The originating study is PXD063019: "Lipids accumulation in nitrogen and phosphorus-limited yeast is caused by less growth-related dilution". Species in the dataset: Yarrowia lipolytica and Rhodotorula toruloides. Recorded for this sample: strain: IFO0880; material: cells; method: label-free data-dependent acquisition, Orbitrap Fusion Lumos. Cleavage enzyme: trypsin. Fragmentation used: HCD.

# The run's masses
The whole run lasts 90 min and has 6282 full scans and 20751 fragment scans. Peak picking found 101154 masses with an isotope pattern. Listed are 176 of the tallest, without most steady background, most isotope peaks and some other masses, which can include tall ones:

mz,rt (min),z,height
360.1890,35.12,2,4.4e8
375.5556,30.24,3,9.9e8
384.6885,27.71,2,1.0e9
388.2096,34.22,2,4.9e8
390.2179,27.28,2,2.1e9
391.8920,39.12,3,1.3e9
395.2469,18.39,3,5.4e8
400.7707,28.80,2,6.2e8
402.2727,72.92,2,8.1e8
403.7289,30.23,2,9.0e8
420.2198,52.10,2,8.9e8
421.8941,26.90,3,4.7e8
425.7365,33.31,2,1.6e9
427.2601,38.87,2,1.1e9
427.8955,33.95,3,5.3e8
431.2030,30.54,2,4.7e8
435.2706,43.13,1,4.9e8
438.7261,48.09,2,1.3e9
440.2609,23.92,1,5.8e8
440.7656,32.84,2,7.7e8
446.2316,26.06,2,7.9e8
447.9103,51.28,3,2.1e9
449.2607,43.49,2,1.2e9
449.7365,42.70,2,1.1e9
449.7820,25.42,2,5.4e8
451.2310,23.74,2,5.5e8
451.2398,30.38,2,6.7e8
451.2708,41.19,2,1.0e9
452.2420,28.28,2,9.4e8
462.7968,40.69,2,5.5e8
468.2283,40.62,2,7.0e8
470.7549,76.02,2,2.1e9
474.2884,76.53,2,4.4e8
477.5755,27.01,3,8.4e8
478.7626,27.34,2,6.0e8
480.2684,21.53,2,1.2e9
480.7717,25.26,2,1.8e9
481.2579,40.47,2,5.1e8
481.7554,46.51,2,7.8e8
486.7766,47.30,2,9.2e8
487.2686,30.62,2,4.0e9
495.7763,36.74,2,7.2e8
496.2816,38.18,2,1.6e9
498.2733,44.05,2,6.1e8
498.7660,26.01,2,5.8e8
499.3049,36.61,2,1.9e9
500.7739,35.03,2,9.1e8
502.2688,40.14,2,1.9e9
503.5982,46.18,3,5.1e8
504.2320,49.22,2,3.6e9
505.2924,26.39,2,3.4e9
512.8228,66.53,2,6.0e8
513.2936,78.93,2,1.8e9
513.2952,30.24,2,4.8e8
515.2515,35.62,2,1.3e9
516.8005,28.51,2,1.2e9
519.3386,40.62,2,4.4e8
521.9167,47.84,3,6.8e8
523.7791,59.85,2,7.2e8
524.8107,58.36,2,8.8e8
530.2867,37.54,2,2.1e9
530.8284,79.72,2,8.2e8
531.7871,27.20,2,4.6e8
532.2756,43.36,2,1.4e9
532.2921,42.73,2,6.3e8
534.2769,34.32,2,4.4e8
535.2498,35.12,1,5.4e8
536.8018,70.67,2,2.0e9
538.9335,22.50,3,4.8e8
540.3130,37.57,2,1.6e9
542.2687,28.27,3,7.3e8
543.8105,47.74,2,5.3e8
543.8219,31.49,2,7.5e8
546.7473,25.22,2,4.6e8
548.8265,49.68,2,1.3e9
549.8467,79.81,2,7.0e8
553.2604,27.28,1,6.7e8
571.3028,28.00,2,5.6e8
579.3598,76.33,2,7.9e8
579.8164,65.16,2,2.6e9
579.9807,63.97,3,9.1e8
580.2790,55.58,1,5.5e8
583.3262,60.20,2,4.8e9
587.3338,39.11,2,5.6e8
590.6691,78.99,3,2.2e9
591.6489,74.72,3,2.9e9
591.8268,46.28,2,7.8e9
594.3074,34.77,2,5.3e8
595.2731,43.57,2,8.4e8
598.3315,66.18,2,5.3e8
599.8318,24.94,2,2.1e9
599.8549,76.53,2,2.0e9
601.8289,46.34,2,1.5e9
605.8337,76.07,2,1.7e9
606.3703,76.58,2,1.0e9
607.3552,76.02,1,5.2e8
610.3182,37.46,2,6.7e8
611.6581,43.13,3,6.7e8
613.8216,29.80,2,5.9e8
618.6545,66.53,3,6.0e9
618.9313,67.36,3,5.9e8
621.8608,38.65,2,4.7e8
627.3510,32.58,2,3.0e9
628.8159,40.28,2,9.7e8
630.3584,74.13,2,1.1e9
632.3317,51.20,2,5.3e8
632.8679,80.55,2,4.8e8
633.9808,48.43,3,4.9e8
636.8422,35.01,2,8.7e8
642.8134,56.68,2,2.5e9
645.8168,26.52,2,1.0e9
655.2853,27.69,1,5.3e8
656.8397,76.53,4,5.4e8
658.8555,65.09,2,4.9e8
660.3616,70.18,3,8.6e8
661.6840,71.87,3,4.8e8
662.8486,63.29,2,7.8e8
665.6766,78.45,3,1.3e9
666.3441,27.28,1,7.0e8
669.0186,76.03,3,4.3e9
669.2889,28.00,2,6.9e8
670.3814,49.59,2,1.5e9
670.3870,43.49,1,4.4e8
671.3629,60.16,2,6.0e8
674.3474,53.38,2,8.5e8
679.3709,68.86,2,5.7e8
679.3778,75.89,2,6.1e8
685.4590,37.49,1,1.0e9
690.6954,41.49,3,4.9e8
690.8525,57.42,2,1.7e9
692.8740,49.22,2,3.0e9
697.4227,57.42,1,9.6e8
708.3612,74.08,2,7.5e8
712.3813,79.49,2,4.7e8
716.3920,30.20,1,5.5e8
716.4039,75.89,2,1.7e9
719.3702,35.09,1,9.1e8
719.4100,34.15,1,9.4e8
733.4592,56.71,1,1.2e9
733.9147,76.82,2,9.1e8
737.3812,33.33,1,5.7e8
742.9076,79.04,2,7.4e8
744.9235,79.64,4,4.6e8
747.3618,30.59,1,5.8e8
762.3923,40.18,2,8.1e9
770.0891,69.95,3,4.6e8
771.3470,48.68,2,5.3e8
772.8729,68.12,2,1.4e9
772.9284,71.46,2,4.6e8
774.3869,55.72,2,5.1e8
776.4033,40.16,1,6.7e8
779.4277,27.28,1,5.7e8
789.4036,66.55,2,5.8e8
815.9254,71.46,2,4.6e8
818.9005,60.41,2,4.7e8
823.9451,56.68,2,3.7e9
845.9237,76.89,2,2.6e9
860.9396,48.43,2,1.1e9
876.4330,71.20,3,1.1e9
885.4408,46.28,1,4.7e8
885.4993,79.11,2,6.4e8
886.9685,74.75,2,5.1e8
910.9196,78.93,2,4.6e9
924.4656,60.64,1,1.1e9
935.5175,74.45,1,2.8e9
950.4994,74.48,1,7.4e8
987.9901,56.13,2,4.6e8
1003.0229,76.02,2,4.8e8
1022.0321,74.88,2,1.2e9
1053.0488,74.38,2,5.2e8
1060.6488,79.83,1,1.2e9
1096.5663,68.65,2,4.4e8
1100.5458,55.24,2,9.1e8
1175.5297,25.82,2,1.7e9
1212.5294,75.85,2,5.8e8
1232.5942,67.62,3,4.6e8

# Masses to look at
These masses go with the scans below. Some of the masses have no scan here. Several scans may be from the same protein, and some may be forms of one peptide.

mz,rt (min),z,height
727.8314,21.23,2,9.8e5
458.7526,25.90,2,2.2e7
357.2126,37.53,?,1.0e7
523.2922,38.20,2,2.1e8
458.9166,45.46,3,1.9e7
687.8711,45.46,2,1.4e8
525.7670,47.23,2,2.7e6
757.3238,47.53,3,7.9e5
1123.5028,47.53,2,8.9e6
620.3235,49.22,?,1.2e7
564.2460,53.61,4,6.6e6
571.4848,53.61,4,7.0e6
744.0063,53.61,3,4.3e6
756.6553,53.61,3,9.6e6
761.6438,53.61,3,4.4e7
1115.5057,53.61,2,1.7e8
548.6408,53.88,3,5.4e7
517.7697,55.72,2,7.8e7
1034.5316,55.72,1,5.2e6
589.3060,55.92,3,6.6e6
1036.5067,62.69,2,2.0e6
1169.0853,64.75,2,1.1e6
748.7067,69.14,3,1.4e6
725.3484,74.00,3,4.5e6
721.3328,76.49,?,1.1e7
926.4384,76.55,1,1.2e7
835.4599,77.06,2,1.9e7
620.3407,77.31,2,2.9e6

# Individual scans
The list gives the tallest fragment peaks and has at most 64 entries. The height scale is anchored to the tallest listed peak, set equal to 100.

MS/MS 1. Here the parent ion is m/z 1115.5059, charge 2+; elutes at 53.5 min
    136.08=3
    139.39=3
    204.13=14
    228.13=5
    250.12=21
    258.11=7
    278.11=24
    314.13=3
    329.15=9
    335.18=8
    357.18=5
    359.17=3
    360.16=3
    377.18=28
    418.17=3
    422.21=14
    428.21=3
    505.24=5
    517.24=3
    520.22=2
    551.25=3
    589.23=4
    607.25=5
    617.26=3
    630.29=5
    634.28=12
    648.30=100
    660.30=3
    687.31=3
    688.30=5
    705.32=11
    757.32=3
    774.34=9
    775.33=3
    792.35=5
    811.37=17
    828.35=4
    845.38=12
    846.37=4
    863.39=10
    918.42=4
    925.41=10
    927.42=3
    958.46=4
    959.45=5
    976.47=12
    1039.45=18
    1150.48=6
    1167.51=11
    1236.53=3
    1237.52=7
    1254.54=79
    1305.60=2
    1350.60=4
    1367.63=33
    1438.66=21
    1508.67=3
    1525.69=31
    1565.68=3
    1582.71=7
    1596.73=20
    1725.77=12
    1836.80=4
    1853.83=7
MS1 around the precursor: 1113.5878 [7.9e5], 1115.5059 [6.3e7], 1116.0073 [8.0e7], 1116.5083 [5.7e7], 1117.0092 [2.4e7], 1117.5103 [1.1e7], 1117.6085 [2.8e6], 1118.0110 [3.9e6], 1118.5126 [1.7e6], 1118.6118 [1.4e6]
Match: NYVQEASAISQNNYPESMGK
ID confidence: very high, 99%
Close rivals: none
Fragment ions: 648.30 is y6; 1254.54 is y11; 1367.63 is y12; 1525.69 is y14; 377.18 is b3; 278.11 is b2; 1438.66 is y13; 250.12 is a2; 1596.73 is y15; 1039.45 is y9; 811.37 is y7; 422.21 is y4; 204.13 is y2; 1725.77 is y16; 845.38 is b8-H2O; 976.47 is b9; 634.28 is b5; 1167.51 is y10; 705.32 is b6; 863.39 is b8; 925.41 is y8; 329.15 is internal-QEA; 774.34 is b7-H2O; 335.18 is y3; 1582.71 is b14; 1237.52 is y11-NH3; 258.11 is internal-QE; 1853.83 is y17; 1150.48 is y10-NH3; 630.29 is y6-H2O; 792.35 is b7; 228.13 is internal-VQ; 505.24 is b4; 688.30 is b6-NH3; 357.18 is internal-VQE; 959.45 is b9-NH3; 846.37 is b8-NH3; 1836.80 is y17-NH3; 958.46 is b9-H2O; 918.42 is y17-H2O 2+; 1350.60 is y12-NH3; 551.25 is y5; 136.08 is Y immonium; 428.21 is internal-VQEA; 617.26 is b5-NH3; 314.13 is internal-PES; 1508.67 is y14-NH3; 1565.68 is b14-NH3; 775.33 is b7-NH3; 1236.53 is y11-H2O; 927.42 is y17 2+; 687.31 is b6-H2O; 359.17 is b3-H2O; 360.16 is b3-NH3; 1305.60 is b12

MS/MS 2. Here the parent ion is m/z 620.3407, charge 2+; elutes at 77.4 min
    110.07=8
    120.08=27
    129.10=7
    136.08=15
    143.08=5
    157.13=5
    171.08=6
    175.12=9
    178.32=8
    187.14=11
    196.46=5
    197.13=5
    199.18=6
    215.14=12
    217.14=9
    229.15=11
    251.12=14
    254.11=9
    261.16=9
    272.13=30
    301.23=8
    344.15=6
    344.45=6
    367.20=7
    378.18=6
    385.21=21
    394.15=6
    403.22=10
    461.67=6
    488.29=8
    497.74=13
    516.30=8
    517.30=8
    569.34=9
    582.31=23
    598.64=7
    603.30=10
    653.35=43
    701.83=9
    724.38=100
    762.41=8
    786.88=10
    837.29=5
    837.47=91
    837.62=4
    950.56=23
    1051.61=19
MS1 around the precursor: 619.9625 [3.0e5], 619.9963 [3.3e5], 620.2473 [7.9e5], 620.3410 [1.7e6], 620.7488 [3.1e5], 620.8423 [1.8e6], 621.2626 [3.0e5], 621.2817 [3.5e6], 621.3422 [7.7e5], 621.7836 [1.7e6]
Match: STTLLAAYLMR
ID confidence: very high, 99%
Close rivals: none
Fragment ions: 724.38 is y6; 837.47 is y7; 653.35 is y5; 272.13 is b3-H2O; 582.31 is y4; 950.56 is y8; 385.21 is b4-H2O; 1051.61 is y9; 136.08 is Y immonium; 215.14 is internal-TL; 187.14 is internal-TL-CO; 403.22 is b4; 175.12 is y1; 516.30 is b5; 517.30 is y9-H2O 2+; 171.08 is b2-H2O; 197.13 is internal-TL-H2O; 143.08 is internal-AA

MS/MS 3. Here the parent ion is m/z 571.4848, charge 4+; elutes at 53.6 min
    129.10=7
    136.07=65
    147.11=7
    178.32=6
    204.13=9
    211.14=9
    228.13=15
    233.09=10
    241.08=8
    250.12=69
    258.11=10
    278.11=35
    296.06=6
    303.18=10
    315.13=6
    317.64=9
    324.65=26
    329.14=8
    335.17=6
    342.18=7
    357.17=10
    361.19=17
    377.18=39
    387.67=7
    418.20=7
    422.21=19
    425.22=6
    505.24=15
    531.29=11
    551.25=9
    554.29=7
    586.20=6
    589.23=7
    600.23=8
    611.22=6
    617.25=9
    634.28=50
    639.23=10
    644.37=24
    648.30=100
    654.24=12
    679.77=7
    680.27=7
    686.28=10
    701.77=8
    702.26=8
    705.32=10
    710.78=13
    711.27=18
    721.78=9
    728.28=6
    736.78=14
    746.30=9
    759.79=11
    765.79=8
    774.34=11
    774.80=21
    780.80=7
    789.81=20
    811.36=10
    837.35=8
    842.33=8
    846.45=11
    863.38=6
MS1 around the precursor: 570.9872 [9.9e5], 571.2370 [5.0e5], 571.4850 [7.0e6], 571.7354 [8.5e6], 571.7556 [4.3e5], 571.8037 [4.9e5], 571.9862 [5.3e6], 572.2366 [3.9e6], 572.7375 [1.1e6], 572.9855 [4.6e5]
Match: unknown

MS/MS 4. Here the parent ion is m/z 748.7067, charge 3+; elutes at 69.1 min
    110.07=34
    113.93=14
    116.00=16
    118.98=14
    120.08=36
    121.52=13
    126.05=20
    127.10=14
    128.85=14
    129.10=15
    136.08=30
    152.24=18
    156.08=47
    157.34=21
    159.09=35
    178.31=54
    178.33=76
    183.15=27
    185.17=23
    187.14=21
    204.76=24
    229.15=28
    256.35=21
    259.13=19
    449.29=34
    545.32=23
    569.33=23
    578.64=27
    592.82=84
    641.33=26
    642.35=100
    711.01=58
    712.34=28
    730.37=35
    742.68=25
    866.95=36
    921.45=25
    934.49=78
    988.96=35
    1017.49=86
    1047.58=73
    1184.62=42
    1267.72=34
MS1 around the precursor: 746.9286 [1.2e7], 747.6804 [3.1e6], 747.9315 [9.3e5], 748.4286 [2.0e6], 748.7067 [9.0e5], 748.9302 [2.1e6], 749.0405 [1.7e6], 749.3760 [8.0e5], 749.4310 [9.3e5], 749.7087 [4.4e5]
Match: no reliable match

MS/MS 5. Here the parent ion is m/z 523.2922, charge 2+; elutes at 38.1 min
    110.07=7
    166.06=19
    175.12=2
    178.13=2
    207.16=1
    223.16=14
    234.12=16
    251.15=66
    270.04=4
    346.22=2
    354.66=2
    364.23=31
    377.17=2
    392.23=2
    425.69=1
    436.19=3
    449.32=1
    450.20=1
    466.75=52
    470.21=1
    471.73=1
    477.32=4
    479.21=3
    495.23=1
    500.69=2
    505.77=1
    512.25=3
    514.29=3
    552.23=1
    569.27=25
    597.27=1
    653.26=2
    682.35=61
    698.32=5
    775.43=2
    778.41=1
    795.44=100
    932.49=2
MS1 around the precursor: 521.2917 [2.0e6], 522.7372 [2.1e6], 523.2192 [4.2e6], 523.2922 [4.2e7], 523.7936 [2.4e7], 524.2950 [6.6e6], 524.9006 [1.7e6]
Match: IHILGSSYR
ID confidence: very high, 99%
Close rivals: none
Fragment ions: 795.44 is y7; 251.15 is b2; 682.35 is y6; 466.75 is y8 2+; 364.23 is b3; 569.27 is y5; 223.16 is a2; 110.07 is H immonium; 477.32 is b4; 512.25 is y4; 514.29 is prec-H2O 2+; 175.12 is y1; 932.49 is y8; 346.22 is b3-H2O; 449.32 is a4; 778.41 is y7-NH3

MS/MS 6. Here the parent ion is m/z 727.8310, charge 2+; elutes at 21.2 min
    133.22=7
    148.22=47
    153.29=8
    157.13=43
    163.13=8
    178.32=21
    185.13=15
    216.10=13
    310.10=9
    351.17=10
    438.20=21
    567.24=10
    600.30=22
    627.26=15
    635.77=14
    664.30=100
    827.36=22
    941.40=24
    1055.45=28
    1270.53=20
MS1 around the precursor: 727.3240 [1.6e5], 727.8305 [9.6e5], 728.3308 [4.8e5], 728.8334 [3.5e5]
Match: AISQNNYPESM(+15.99)GK
ID confidence: very high, 99%
Close rivals: none
Fragment ions: 664.30 is y6; 157.13 is a2; 1055.45 is y9; 941.40 is y8; 600.30 is y6-CH4SO; 827.36 is y7; 438.20 is y4; 1270.53 is y11; 185.13 is b2; 627.26 is y11-NH3 2+; 635.77 is y11 2+; 216.10 is internal-SQ; 567.24 is y5; 351.17 is y3

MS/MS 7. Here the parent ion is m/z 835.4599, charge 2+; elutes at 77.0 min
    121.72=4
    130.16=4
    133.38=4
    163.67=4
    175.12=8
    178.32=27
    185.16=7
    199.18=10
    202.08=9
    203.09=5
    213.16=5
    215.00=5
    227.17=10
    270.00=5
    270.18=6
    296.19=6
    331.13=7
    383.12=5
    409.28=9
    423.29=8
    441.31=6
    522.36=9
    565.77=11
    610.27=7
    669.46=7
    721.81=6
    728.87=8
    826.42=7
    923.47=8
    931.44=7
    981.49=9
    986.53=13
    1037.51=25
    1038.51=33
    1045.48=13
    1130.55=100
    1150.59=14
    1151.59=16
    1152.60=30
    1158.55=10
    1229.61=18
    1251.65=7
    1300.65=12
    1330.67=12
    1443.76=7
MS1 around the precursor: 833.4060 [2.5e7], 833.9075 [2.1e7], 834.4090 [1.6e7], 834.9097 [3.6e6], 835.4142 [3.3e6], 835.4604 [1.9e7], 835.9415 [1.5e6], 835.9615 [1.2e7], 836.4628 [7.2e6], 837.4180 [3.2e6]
Match: LILTVPSTLSYGYSR
ID confidence: high, 90%
Close rivals: none
Fragment ions: 1130.55 is y10; 1229.61 is y11; 1330.67 is y12; 565.77 is y10 2+; 199.18 is a2; 227.17 is b2; 522.36 is b5-H2O; 175.12 is y1; 423.29 is b4-H2O; 1443.76 is y13; 441.31 is b4

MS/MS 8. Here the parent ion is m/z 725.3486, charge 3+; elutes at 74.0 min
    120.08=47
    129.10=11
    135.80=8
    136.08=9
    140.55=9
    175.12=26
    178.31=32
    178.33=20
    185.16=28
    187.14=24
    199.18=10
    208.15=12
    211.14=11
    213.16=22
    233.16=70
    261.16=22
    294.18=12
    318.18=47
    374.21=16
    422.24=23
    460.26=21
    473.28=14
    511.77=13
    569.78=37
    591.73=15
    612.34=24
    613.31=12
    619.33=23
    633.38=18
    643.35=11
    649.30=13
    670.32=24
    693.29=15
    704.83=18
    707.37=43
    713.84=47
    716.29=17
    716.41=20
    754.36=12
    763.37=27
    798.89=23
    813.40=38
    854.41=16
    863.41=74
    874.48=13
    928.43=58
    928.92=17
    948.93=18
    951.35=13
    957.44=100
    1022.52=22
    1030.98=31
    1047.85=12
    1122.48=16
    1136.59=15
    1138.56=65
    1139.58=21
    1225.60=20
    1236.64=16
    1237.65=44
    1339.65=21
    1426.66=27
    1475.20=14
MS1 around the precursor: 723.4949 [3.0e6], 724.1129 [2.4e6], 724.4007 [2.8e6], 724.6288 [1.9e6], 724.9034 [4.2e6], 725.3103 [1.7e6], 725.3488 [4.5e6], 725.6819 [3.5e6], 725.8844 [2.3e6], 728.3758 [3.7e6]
Match: LFGMEAVSNSPIDSHEWVR
ID confidence: very high, 99%
Close rivals: none
Fragment ions: 957.44 is y17 2+; 863.41 is y15 2+; 233.16 is a2; 1138.56 is y9; 928.43 is y7; 120.08 is F immonium; 318.18 is b3; 713.84 is y12 2+; 813.40 is y6; 569.78 is y9 2+; 1030.98 is y18 2+; 763.37 is y13 2+; 1426.66 is y12; 175.12 is y1; 670.32 is y11 2+; 798.89 is y14 2+; 261.16 is b2; 1339.65 is y11; 460.26 is y3; 1225.60 is y10; 704.83 is y12-H2O 2+; 948.93 is y17-NH3 2+; 854.41 is y15-H2O 2+; 649.30 is b6; 754.36 is y13-H2O 2+; 613.31 is y10 2+; 211.14 is internal-PI

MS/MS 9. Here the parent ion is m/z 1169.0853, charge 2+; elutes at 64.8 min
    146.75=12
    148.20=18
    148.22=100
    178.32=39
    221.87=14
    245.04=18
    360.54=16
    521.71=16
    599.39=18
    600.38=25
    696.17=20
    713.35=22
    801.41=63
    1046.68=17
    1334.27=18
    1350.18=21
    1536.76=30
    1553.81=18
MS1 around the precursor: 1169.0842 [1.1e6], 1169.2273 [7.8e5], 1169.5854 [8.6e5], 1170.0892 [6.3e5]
Match: GDEQGLIAGPGQGSAVVPQSTAVQA
ID confidence: low, 60%
Close rivals: none of these (low, 40%)
Fragment ions: 801.41 is y8; 1536.76 is b17; 713.35 is b7; 1553.81 is y17

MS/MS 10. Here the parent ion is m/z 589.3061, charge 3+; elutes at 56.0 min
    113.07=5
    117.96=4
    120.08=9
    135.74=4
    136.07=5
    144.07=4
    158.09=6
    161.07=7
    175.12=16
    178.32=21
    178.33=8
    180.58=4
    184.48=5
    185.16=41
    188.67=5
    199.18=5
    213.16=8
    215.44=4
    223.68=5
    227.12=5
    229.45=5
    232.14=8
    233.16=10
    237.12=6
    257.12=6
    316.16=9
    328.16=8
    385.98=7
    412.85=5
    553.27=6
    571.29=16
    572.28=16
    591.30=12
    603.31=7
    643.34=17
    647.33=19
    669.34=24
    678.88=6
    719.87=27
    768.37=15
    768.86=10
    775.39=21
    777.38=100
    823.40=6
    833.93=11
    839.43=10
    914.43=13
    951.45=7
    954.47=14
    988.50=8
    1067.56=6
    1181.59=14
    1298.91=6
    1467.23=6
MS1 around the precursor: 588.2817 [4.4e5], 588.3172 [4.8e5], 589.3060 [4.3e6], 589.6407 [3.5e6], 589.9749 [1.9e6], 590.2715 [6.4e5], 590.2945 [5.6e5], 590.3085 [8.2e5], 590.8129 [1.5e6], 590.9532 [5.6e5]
Match: VIDTGVNIDHVELEGR
ID confidence: very high, 99%
Close rivals: none
Fragment ions: 777.38 is y14 2+; 185.16 is a2; 719.87 is y13 2+; 669.34 is y12 2+; 175.12 is y1; 768.37 is y14-H2O 2+; 954.47 is y8; 1181.59 is y10; 591.30 is y10 2+; 833.93 is y15 2+; 839.43 is y7; 768.86 is y14-NH3 2+; 232.14 is y2; 213.16 is b2; 603.31 is y5; 158.09 is y1-NH3; 1067.56 is y9

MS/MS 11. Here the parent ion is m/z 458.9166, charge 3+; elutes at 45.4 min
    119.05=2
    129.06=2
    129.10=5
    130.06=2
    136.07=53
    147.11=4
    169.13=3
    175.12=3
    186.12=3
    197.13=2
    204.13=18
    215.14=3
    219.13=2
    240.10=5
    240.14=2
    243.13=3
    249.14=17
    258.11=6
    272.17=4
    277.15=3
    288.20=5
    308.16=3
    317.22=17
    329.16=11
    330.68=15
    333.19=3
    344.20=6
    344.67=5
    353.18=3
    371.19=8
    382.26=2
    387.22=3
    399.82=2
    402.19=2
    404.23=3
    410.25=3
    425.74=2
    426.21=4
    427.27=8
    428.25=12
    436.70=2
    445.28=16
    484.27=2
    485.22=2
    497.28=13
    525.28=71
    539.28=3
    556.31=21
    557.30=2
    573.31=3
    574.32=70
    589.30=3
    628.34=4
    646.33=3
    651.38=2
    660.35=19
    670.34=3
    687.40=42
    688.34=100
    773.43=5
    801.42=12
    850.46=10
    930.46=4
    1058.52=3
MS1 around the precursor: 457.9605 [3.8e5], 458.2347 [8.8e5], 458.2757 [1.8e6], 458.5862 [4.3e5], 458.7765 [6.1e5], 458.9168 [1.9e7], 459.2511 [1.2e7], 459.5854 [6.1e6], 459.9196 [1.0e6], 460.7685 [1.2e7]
Match: DGRPVYIEQLGK
ID confidence: very high, 99%
Close rivals: none
Fragment ions: 688.34 is b6; 525.28 is b5; 574.32 is y5; 136.07 is Y immonium; 687.40 is y6; 556.31 is y5-H2O; 660.35 is a6; 204.13 is y2; 317.22 is y3; 445.28 is y4; 497.28 is a5; 801.42 is b7; 428.25 is y4-NH3; 329.16 is b3; 850.46 is y7; 427.27 is y4-H2O; 371.19 is internal-IEQ; 258.11 is internal-EQ; 344.20 is y6 2+; 344.67 is b6 2+; 773.43 is a7; 240.10 is internal-EQ-H2O; 129.10 is y1-H2O; 147.11 is y1; 426.21 is b4; 930.46 is b8; 243.13 is internal-IE; 186.12 is y2-H2O; 410.25 is internal-GRPV; 215.14 is internal-IE-CO; 353.18 is internal-IEQ-H2O; 169.13 is internal-PV-CO; 1058.52 is b9; 277.15 is internal-YI; 557.30 is y5-NH3; 425.74 is y7 2+; 197.13 is internal-PV; 484.27 is internal-IEQL

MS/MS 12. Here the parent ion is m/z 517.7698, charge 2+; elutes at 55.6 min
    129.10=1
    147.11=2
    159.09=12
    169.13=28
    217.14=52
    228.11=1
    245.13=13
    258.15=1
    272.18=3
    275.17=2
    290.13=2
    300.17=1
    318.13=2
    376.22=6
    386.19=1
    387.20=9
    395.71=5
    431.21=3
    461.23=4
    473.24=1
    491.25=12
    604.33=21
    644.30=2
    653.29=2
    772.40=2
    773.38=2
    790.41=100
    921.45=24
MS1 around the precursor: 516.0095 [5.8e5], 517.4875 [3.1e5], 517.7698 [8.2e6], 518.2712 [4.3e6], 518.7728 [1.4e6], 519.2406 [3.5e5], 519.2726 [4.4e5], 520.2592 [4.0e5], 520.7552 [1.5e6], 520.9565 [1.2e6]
Match: IMWIDTQK
ID confidence: very high, 99%
Close rivals: none
Fragment ions: 790.41 is y6; 217.14 is a2; 921.45 is y7; 604.33 is y5; 245.13 is b2; 491.25 is y4; 159.09 is W immonium; 387.20 is y6-NH3 2+; 376.22 is y3; 395.71 is y6 2+; 461.23 is y7 2+; 431.21 is b3; 272.18 is internal-WI-CO; 318.13 is internal-MW; 772.40 is y6-H2O; 275.17 is y2; 290.13 is internal-MW-CO; 773.38 is y6-NH3; 147.11 is y1; 300.17 is internal-WI; 473.24 is y4-H2O; 129.10 is y1-H2O; 258.15 is y2-NH3

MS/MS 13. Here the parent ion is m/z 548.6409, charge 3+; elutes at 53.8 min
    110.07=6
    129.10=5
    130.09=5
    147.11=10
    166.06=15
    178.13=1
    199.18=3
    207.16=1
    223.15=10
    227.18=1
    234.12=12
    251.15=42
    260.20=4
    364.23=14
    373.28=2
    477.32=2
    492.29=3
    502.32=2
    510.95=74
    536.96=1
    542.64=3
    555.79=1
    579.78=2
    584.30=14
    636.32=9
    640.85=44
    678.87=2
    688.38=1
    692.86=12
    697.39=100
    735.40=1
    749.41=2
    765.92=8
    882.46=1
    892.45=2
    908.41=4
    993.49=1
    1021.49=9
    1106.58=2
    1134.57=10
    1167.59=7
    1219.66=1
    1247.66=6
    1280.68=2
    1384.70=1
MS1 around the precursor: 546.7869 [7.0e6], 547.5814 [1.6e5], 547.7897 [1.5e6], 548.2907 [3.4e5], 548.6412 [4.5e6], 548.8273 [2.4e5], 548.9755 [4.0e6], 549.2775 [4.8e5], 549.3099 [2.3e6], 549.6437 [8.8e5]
Against scan 5, this peptide measures about 598.33 Da heavier. Recurring here: that scan's b2, b3 and b4. Moved by the same mass, divided by the ion's charge: that scan's y5 to 1167.59 (y10 here), y6 to 1280.68 (y11 here), y8 2+ to 765.92 (y13 2+ here).
Match: IHILGSSYRDELLK
ID confidence: very high, 99%
Close rivals: none
Fragment ions: 697.39 is y12 2+; 510.95 is y13 3+; 640.85 is y11 2+; 251.15 is b2; 584.30 is y10 2+; 364.23 is b3; 692.86 is b12 2+; 223.15 is a2; 147.11 is y1; 636.32 is b11 2+; 765.92 is y13 2+; 1167.59 is y10; 110.07 is H immonium; 129.10 is y1-H2O; 130.09 is y1-NH3; 260.20 is y2; 542.64 is prec-H2O 3+; 199.18 is internal-IL-CO; 502.32 is y4; 749.41 is b13 2+; 477.32 is b4; 1280.68 is y11; 373.28 is y3; 555.79 is y9 2+; 227.18 is internal-IL; 688.38 is y12-H2O 2+

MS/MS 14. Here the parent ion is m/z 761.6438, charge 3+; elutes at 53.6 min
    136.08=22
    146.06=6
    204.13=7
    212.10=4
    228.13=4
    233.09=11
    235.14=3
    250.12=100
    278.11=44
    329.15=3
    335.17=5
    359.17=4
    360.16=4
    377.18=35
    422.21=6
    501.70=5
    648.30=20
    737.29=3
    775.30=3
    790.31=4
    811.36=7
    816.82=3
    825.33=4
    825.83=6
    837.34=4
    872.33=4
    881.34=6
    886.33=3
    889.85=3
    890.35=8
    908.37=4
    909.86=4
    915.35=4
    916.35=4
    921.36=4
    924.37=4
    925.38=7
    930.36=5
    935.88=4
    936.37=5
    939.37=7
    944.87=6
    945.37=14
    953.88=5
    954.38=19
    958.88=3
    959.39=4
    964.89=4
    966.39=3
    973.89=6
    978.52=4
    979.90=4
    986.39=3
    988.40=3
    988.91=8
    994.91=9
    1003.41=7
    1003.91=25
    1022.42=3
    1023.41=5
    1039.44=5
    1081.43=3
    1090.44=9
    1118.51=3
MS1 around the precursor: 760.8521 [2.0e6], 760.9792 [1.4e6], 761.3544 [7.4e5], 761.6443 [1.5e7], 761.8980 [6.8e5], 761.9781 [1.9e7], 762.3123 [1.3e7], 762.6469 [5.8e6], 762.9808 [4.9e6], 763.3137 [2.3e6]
Match: NYVQEASAISQNNYPESMGK and an iron(III) ion in place of three protons (+52.911 Da), position not fixed by the fragments
ID confidence: low, 40%
Close rivals: none of these (low, 60%)
Fragment ions: 250.12 is a2; 278.11 is b2; 377.18 is b3; 136.08 is Y immonium; 648.30 is y6; 204.13 is y2; 811.36 is y7; 1003.41 is y18 2+; 944.87 is y17-H2O 2+; 422.21 is y4; 953.88 is y17 2+; 335.17 is y3; 360.16 is b3-NH3; 228.13 is internal-VQ; 359.17 is b3-H2O; 908.37 is y8-NH3; 889.85 is y16 2+; 1022.42 is y9-NH3

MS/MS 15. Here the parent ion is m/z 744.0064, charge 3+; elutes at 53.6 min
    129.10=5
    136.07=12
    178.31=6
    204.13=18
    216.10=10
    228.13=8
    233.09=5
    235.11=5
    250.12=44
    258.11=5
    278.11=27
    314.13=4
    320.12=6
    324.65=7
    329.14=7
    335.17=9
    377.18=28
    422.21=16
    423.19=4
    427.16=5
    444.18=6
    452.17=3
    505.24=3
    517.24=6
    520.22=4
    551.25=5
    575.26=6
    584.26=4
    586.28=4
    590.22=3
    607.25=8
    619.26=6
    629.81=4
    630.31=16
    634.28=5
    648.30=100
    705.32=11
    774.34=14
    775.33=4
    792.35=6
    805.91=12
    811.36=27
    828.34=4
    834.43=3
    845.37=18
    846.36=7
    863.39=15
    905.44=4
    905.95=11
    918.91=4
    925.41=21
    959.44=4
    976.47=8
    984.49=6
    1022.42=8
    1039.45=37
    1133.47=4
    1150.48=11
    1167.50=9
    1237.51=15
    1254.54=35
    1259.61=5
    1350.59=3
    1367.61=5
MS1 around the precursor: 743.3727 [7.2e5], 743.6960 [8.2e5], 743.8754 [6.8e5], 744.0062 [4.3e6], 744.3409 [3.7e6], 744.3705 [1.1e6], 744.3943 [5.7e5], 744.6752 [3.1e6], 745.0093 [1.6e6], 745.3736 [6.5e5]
Same neutral mass as scan 1, in a different charge state and at about the same time. Recurring here: that scan's y5, y6, y7, y8, y9, y10, y11 and y12.
Match: NYVQEASAISQNNYPESMGK
ID confidence: very high, 99%
Close rivals: none
Fragment ions: 648.30 is y6; 250.12 is a2; 1039.45 is y9; 1254.54 is y11; 377.18 is b3; 811.36 is y7; 278.11 is b2; 925.41 is y8; 845.37 is b8-H2O; 204.13 is y2; 422.21 is y4; 863.39 is b8; 1237.51 is y11-NH3; 774.34 is b7-H2O; 136.07 is Y immonium; 705.32 is b6; 1150.48 is y10-NH3; 216.10 is internal-SQ; 1167.50 is y10; 335.17 is y3; 228.13 is internal-VQ; 1022.42 is y9-NH3; 976.47 is b9; 329.14 is internal-QEA; 324.65 is y6 2+; 846.36 is b8-NH3; 619.26 is y11-NH3 2+; 444.18 is internal-SQNN; 575.26 is y10-H2O 2+; 792.35 is b7; 1367.61 is y12; 634.28 is b5; 258.11 is internal-QE; 551.25 is y5; 129.10 is y1-H2O; 959.44 is b9-NH3; 584.26 is y10 2+; 1350.59 is y12-NH3; 505.24 is b4

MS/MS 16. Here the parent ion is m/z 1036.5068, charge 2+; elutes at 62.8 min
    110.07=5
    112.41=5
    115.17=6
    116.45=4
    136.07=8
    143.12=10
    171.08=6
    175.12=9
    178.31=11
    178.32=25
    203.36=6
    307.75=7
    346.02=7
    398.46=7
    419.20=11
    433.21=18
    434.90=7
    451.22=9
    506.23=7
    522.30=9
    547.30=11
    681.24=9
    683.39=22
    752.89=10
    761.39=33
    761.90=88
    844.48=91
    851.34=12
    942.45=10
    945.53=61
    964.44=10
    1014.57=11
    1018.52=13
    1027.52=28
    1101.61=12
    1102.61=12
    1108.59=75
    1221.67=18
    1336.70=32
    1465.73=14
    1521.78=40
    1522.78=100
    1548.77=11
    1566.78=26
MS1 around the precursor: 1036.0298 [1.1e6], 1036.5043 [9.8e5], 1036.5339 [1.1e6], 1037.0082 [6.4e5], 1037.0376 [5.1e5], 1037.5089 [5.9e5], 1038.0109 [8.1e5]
Match: AVTSM(+15.99)TEDIYTPSLGETIK
ID confidence: high, 90%
Close rivals: none
Fragment ions: 844.48 is y8; 1108.59 is y10; 945.53 is y9; 1336.70 is y12; 1027.52 is prec-H2O 2+; 1566.78 is y14; 1221.67 is y11; 1465.73 is y13; 851.34 is b8; 1548.77 is y14-H2O; 547.30 is y5; 143.12 is a2; 942.45 is y17-H2O 2+; 964.44 is b9; 136.07 is Y immonium; 506.23 is b5

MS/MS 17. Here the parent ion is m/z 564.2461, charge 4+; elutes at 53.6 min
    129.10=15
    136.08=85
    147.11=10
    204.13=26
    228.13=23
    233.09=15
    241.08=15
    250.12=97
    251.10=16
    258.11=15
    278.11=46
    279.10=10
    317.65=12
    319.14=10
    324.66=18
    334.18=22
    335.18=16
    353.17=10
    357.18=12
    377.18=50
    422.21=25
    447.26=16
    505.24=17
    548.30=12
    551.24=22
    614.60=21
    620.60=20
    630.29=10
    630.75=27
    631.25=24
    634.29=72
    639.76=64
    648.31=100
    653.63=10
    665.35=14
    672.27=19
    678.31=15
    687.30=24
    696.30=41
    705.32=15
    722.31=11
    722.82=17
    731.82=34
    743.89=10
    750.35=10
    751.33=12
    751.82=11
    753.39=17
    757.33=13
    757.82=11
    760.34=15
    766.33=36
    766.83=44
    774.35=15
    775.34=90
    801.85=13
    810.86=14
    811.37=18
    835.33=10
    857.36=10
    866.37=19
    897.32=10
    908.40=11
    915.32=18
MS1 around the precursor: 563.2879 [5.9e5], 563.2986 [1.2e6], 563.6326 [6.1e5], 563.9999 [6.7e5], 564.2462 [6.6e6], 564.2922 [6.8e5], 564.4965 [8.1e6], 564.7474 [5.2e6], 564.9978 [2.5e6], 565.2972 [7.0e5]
Match: unassigned

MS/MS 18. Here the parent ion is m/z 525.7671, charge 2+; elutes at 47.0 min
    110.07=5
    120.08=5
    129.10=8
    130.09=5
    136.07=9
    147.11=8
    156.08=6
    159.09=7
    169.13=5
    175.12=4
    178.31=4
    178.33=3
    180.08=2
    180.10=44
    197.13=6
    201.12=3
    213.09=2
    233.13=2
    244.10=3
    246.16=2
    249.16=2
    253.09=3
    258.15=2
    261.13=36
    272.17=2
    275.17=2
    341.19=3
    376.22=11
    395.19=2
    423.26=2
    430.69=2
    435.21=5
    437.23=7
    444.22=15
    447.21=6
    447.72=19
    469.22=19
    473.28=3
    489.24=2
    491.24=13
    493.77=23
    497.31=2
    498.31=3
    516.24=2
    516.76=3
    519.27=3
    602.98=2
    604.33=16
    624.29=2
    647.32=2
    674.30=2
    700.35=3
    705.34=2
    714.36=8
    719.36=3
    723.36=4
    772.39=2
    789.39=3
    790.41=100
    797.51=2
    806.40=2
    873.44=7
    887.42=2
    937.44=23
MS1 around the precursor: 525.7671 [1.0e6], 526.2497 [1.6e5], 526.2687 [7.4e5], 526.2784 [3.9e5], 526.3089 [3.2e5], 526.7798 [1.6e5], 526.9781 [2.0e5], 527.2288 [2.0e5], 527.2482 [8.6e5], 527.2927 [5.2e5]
Against scan 12, the neutral mass is about 15.99 Da heavier. Shared peaks include scan 12's y1, y2, y3, y4, y5 and y6. Shifted by that mass, divided by the ion's charge: that scan's b2 to 261.13, b3 to 447.21, y7 to 937.44, y7 2+ to 469.22.
Match: IM(+15.99)WIDTQK
ID confidence: very high, 99%
Close rivals: none
Fragment ions: 790.41 is y6; 261.13 is b2; 493.77 is prec-CH4SO 2+; 937.44 is y7; 469.22 is y7 2+; 604.33 is y5; 491.24 is y4; 376.22 is y3; 129.10 is y1-H2O; 147.11 is y1; 159.09 is W immonium; 873.44 is y7-CH4SO; 437.23 is y7-CH4SO 2+; 197.13 is b2-CH4SO; 447.21 is b3; 130.09 is y1-NH3; 516.76 is prec-H2O 2+; 275.17 is y2; 516.24 is internal-WIDT; 258.15 is y2-NH3

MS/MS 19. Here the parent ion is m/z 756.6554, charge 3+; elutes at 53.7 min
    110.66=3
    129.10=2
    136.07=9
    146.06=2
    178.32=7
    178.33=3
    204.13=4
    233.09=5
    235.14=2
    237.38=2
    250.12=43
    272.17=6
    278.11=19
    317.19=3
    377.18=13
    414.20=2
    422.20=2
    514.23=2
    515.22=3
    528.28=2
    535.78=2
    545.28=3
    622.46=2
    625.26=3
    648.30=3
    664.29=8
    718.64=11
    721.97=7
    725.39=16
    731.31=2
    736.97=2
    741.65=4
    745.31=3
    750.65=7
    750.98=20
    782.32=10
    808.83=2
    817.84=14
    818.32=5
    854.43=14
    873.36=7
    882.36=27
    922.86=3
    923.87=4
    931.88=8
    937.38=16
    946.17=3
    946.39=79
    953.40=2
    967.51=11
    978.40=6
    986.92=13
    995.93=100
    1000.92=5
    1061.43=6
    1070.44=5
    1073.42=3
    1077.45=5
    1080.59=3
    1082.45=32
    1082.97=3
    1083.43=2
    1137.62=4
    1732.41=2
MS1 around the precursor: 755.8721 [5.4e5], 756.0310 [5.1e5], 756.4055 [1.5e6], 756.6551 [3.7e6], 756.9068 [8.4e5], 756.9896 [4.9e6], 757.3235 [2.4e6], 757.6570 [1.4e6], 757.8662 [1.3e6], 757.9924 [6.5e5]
Match: NYVQEASAISQNNYPESMGK + a calcium ion in place of two protons (+37.947 Da) (site open)
ID confidence: low, 40%
Close rivals: none of these (low, 60%)
Fragment ions: 995.93 is y18 2+; 946.39 is y17 2+; 250.12 is a2; 882.36 is y16 2+; 750.98 is prec-NH3 3+; 278.11 is b2; 937.38 is y17-H2O 2+; 817.84 is y15 2+; 986.92 is y18-H2O 2+; 377.18 is b3; 718.64 is y19 3+; 782.32 is y14 2+; 136.07 is Y immonium; 664.29 is y18 3+; 750.65 is prec-H2O 3+; 873.36 is y16-H2O 2+; 1077.45 is y19 2+; 204.13 is y2; 808.83 is y15-H2O 2+; 422.20 is y4; 129.10 is y1-H2O

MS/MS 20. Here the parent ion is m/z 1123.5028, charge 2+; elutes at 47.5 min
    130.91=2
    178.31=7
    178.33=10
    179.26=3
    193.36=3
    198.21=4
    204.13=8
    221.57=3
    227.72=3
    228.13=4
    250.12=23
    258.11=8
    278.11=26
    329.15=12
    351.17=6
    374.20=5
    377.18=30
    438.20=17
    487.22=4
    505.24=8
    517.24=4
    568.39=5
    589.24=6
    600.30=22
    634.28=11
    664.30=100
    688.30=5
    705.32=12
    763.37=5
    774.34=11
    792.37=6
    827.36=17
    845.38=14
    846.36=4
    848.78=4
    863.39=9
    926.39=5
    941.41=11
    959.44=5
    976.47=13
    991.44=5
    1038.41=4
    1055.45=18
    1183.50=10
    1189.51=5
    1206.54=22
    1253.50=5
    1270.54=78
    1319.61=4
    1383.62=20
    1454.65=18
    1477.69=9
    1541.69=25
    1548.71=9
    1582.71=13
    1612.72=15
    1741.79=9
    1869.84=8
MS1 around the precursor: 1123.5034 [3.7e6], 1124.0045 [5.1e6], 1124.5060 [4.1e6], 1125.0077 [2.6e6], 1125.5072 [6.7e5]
Relative to scan 15, the neutral mass is about 15.99 Da heavier. Shared peaks include that scan's b3, b4, b5, b6, b7, b8, b9 and y2. Moved by the same mass: scan 15's y3 to 351.17, y4 to 438.20, y6 to 664.30, y7 to 827.36, y8 to 941.41.
Match: NYVQEASAISQNNYPESM(+15.99)GK
ID confidence: very high, 99%
Close rivals: none
Fragment ions: 664.30 is y6; 1270.54 is y11; 377.18 is b3; 278.11 is b2; 1541.69 is y14; 250.12 is a2; 600.30 is y6-CH4SO; 1206.54 is y11-CH4SO; 1383.62 is y12; 1055.45 is y9; 1454.65 is y13; 827.36 is y7; 438.20 is y4; 1612.72 is y15; 845.38 is b8-H2O; 976.47 is b9; 1582.71 is b14; 329.15 is internal-QEA; 705.32 is b6; 774.34 is b7-H2O; 634.28 is b5; 941.41 is y8; 1183.50 is y10; 1741.79 is y16; 863.39 is b8; 1477.69 is y14-CH4SO; 505.24 is b4; 204.13 is y2; 1869.84 is y17; 258.11 is internal-QE; 351.17 is y3; 792.37 is b7; 1253.50 is y11-NH3; 959.44 is b9-NH3; 688.30 is b6-NH3; 374.20 is y4-CH4SO; 763.37 is y7-CH4SO; 846.36 is b8-NH3; 1038.41 is y9-NH3; 228.13 is internal-VQ

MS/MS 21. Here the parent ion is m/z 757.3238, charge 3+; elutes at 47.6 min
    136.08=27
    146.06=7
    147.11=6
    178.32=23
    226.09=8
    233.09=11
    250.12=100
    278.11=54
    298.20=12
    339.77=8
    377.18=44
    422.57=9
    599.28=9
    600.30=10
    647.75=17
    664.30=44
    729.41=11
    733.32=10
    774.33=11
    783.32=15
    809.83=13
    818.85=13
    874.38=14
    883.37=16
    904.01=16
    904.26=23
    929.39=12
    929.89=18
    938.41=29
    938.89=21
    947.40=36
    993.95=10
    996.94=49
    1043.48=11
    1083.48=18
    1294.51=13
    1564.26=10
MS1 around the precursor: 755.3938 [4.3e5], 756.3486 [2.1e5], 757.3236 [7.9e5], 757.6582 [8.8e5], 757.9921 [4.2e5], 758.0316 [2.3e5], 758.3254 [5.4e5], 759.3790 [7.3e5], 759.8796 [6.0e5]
Match: NYVQEASAISQNNYPESM(+15.99)GK, carrying an aluminium ion in place of three protons (+23.958 Da) at an undetermined site
ID confidence: low, 40%
Close rivals: none of these (low, 60%)
Fragment ions: 250.12 is a2; 278.11 is b2; 996.94 is y18 2+; 377.18 is b3; 947.40 is y17 2+; 938.41 is y17-H2O 2+; 136.08 is Y immonium; 938.89 is y17-NH3 2+; 647.75 is y11 2+; 883.37 is y16 2+; 783.32 is y14 2+; 818.85 is y15 2+; 809.83 is y15-H2O 2+; 1294.51 is y11; 774.33 is b7-H2O; 147.11 is y1

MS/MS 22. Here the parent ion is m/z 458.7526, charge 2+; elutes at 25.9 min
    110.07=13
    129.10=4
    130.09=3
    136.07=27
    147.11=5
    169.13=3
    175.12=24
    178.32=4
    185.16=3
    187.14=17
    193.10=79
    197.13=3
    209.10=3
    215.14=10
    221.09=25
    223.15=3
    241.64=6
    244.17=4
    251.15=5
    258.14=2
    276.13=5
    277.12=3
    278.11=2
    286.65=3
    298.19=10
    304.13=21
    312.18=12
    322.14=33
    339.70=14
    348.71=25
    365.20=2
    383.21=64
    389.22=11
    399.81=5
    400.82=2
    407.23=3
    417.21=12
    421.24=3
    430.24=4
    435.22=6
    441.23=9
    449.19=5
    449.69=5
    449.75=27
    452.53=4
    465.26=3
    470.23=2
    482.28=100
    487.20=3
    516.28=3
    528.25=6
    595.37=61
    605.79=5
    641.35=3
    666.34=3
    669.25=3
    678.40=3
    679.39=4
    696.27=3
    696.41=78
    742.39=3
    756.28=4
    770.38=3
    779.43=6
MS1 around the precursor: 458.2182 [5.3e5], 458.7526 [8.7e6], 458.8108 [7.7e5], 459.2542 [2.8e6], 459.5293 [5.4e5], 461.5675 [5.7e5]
Match: GYTLVAHR
ID confidence: very high, 99%
Close rivals: none
Fragment ions: 482.28 is y4; 193.10 is a2; 696.41 is y6; 383.21 is y3; 595.37 is y5; 322.14 is b3; 449.75 is prec-H2O 2+; 136.07 is Y immonium; 221.09 is b2; 348.71 is y6 2+; 175.12 is y1; 304.13 is b3-H2O; 187.14 is internal-TL-CO; 339.70 is y6-H2O 2+; 110.07 is H immonium; 417.21 is b4-H2O; 312.18 is y2; 215.14 is internal-TL; 298.19 is y5 2+; 435.22 is b4; 241.64 is y4 2+; 430.24 is y7 2+; 679.39 is y6-NH3; 465.26 is y4-NH3; 407.23 is a4; 678.40 is y6-H2O; 197.13 is internal-TL-H2O; 209.10 is internal-AH; 742.39 is b7; 516.28 is b5-H2O; 421.24 is y7-H2O 2+

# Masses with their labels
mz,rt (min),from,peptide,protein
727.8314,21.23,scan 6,AISQNNYPESM(+15.99)GK,BY PROTMAP: gi|472581343|gb|EMS19082.1| Sec14-like protein [Rhodosporidium toruloides NP11] gi|647395472|emb|CDR36909.1| RHTO0S02e08416g1_1 [Rhodosporidium toruloides] (A0A0K3CHT4)
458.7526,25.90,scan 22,GYTLVAHR,Cleavage and polyadenylation specificity factor subunit 2 (A0A511KIM6)
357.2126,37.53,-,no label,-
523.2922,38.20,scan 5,IHILGSSYR,BY PROTMAP: gi|472581343|gb|EMS19082.1| Sec14-like protein [Rhodosporidium toruloides NP11] gi|647395472|emb|CDR36909.1| RHTO0S02e08416g1_1 [Rhodosporidium toruloides] (A0A0K3CHT4)
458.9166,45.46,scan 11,DGRPVYIEQLGK,BY PROTMAP: gi|472581343|gb|EMS19082.1| Sec14-like protein [Rhodosporidium toruloides NP11] gi|647395472|emb|CDR36909.1| RHTO0S02e08416g1_1 [Rhodosporidium toruloides] (A0A0K3CHT4)
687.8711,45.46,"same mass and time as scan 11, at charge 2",DGRPVYIEQLGK,BY PROTMAP: gi|472581343|gb|EMS19082.1| Sec14-like protein [Rhodosporidium toruloides NP11] gi|647395472|emb|CDR36909.1| RHTO0S02e08416g1_1 [Rhodosporidium toruloides] (A0A0K3CHT4)
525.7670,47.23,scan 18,IM(+15.99)WIDTQK,BY PROTMAP: gi|472581343|gb|EMS19082.1| Sec14-like protein [Rhodosporidium toruloides NP11] gi|647395472|emb|CDR36909.1| RHTO0S02e08416g1_1 [Rhodosporidium toruloides] (A0A0K3CHT4)
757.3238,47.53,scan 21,"NYVQEASAISQNNYPESM(+15.99)GK plus an aluminium ion in place of three protons (+23.958 Da), site not determined (only a guess)","BY PROTMAP: gi|472581343|gb|EMS19082.1| Sec14-like protein [Rhodosporidium toruloides NP11] gi|647395472|emb|CDR36909.1| RHTO0S02e08416g1_1 [Rhodosporidium toruloides] (A0A0K3CHT4), if the peptide is right"
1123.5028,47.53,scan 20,NYVQEASAISQNNYPESM(+15.99)GK,BY PROTMAP: gi|472581343|gb|EMS19082.1| Sec14-like protein [Rhodosporidium toruloides NP11] gi|647395472|emb|CDR36909.1| RHTO0S02e08416g1_1 [Rhodosporidium toruloides] (A0A0K3CHT4)
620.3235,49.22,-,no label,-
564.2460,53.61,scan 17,no label,-
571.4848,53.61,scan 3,no label,-
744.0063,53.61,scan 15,NYVQEASAISQNNYPESMGK,BY PROTMAP: gi|472581343|gb|EMS19082.1| Sec14-like protein [Rhodosporidium toruloides NP11] gi|647395472|emb|CDR36909.1| RHTO0S02e08416g1_1 [Rhodosporidium toruloides] (A0A0K3CHT4)
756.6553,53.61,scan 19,"NYVQEASAISQNNYPESMGK plus a calcium ion in place of two protons (+37.947 Da), site not determined (only a guess)","BY PROTMAP: gi|472581343|gb|EMS19082.1| Sec14-like protein [Rhodosporidium toruloides NP11] gi|647395472|emb|CDR36909.1| RHTO0S02e08416g1_1 [Rhodosporidium toruloides] (A0A0K3CHT4), if the peptide is right"
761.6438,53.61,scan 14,"NYVQEASAISQNNYPESMGK, carrying an iron(III) ion in place of three protons (+52.911 Da) at an undetermined site (only a guess)","BY PROTMAP: gi|472581343|gb|EMS19082.1| Sec14-like protein [Rhodosporidium toruloides NP11] gi|647395472|emb|CDR36909.1| RHTO0S02e08416g1_1 [Rhodosporidium toruloides] (A0A0K3CHT4), if the peptide is right"
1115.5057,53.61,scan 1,NYVQEASAISQNNYPESMGK,BY PROTMAP: gi|472581343|gb|EMS19082.1| Sec14-like protein [Rhodosporidium toruloides NP11] gi|647395472|emb|CDR36909.1| RHTO0S02e08416g1_1 [Rhodosporidium toruloides] (A0A0K3CHT4)
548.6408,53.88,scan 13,IHILGSSYRDELLK,BY PROTMAP: gi|472581343|gb|EMS19082.1| Sec14-like protein [Rhodosporidium toruloides NP11] gi|647395472|emb|CDR36909.1| RHTO0S02e08416g1_1 [Rhodosporidium toruloides] (A0A0K3CHT4)
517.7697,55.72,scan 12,IMWIDTQK,BY PROTMAP: gi|472581343|gb|EMS19082.1| Sec14-like protein [Rhodosporidium toruloides NP11] gi|647395472|emb|CDR36909.1| RHTO0S02e08416g1_1 [Rhodosporidium toruloides] (A0A0K3CHT4)
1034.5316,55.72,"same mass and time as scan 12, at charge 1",IMWIDTQK,BY PROTMAP: gi|472581343|gb|EMS19082.1| Sec14-like protein [Rhodosporidium toruloides NP11] gi|647395472|emb|CDR36909.1| RHTO0S02e08416g1_1 [Rhodosporidium toruloides] (A0A0K3CHT4)
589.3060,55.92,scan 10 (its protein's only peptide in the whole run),VIDTGVNIDHVELEGR,Uncharacterized protein (A0A2T0A406) (rests on one peptide)
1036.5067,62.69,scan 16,AVTSM(+15.99)TEDIYTPSLGETIK,Cleavage and polyadenylation specificity factor subunit 2 (A0A511KIM6)
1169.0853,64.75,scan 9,GDEQGLIAGPGQGSAVVPQSTAVQA (uncertain),"BY PROTMAP: gi|472581343|gb|EMS19082.1| Sec14-like protein [Rhodosporidium toruloides NP11] gi|647395472|emb|CDR36909.1| RHTO0S02e08416g1_1 [Rhodosporidium toruloides] (A0A0K3CHT4), if the peptide is right"
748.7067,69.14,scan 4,no label,-
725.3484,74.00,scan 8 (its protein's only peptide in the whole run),LFGMEAVSNSPIDSHEWVR,Pol II transcription elongation factor (A0A0K3C9I1) (rests on one peptide)
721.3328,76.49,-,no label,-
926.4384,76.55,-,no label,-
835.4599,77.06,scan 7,LILTVPSTLSYGYSR,Cleavage and polyadenylation specificity factor subunit 2 (A0A511KIM6)
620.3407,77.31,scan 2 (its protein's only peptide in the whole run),STTLLAAYLMR,protein-tyrosine-phosphatase (A0A0K3CGE1) (rests on one peptide)

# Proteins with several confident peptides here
- Scans 1, 5, 6, 11, 12, 13, 15, 18 and 20: 6 peptides of BY PROTMAP: gi|472581343|gb|EMS19082.1| Sec14-like protein [Rhodosporidium toruloides NP11] gi|647395472|emb|CDR36909.1| RHTO0S02e08416g1_1 [Rhodosporidium toruloides] (FGENESH: predicted gene_8.224, A0A0K3CHT4). These scans cover residues 62-69, 105-116, 180-199 and 228-241 of its 318 residues. Scans 9, 14, 19 and 21 may belong here too.
- Scans 7, 16 and 22: 3 peptides of Cleavage and polyadenylation specificity factor subunit 2 (Rt10032_c10g4246, A0A511KIM6). These scans cover residues 246-253, 442-456 and 772-790 of its 1013 residues.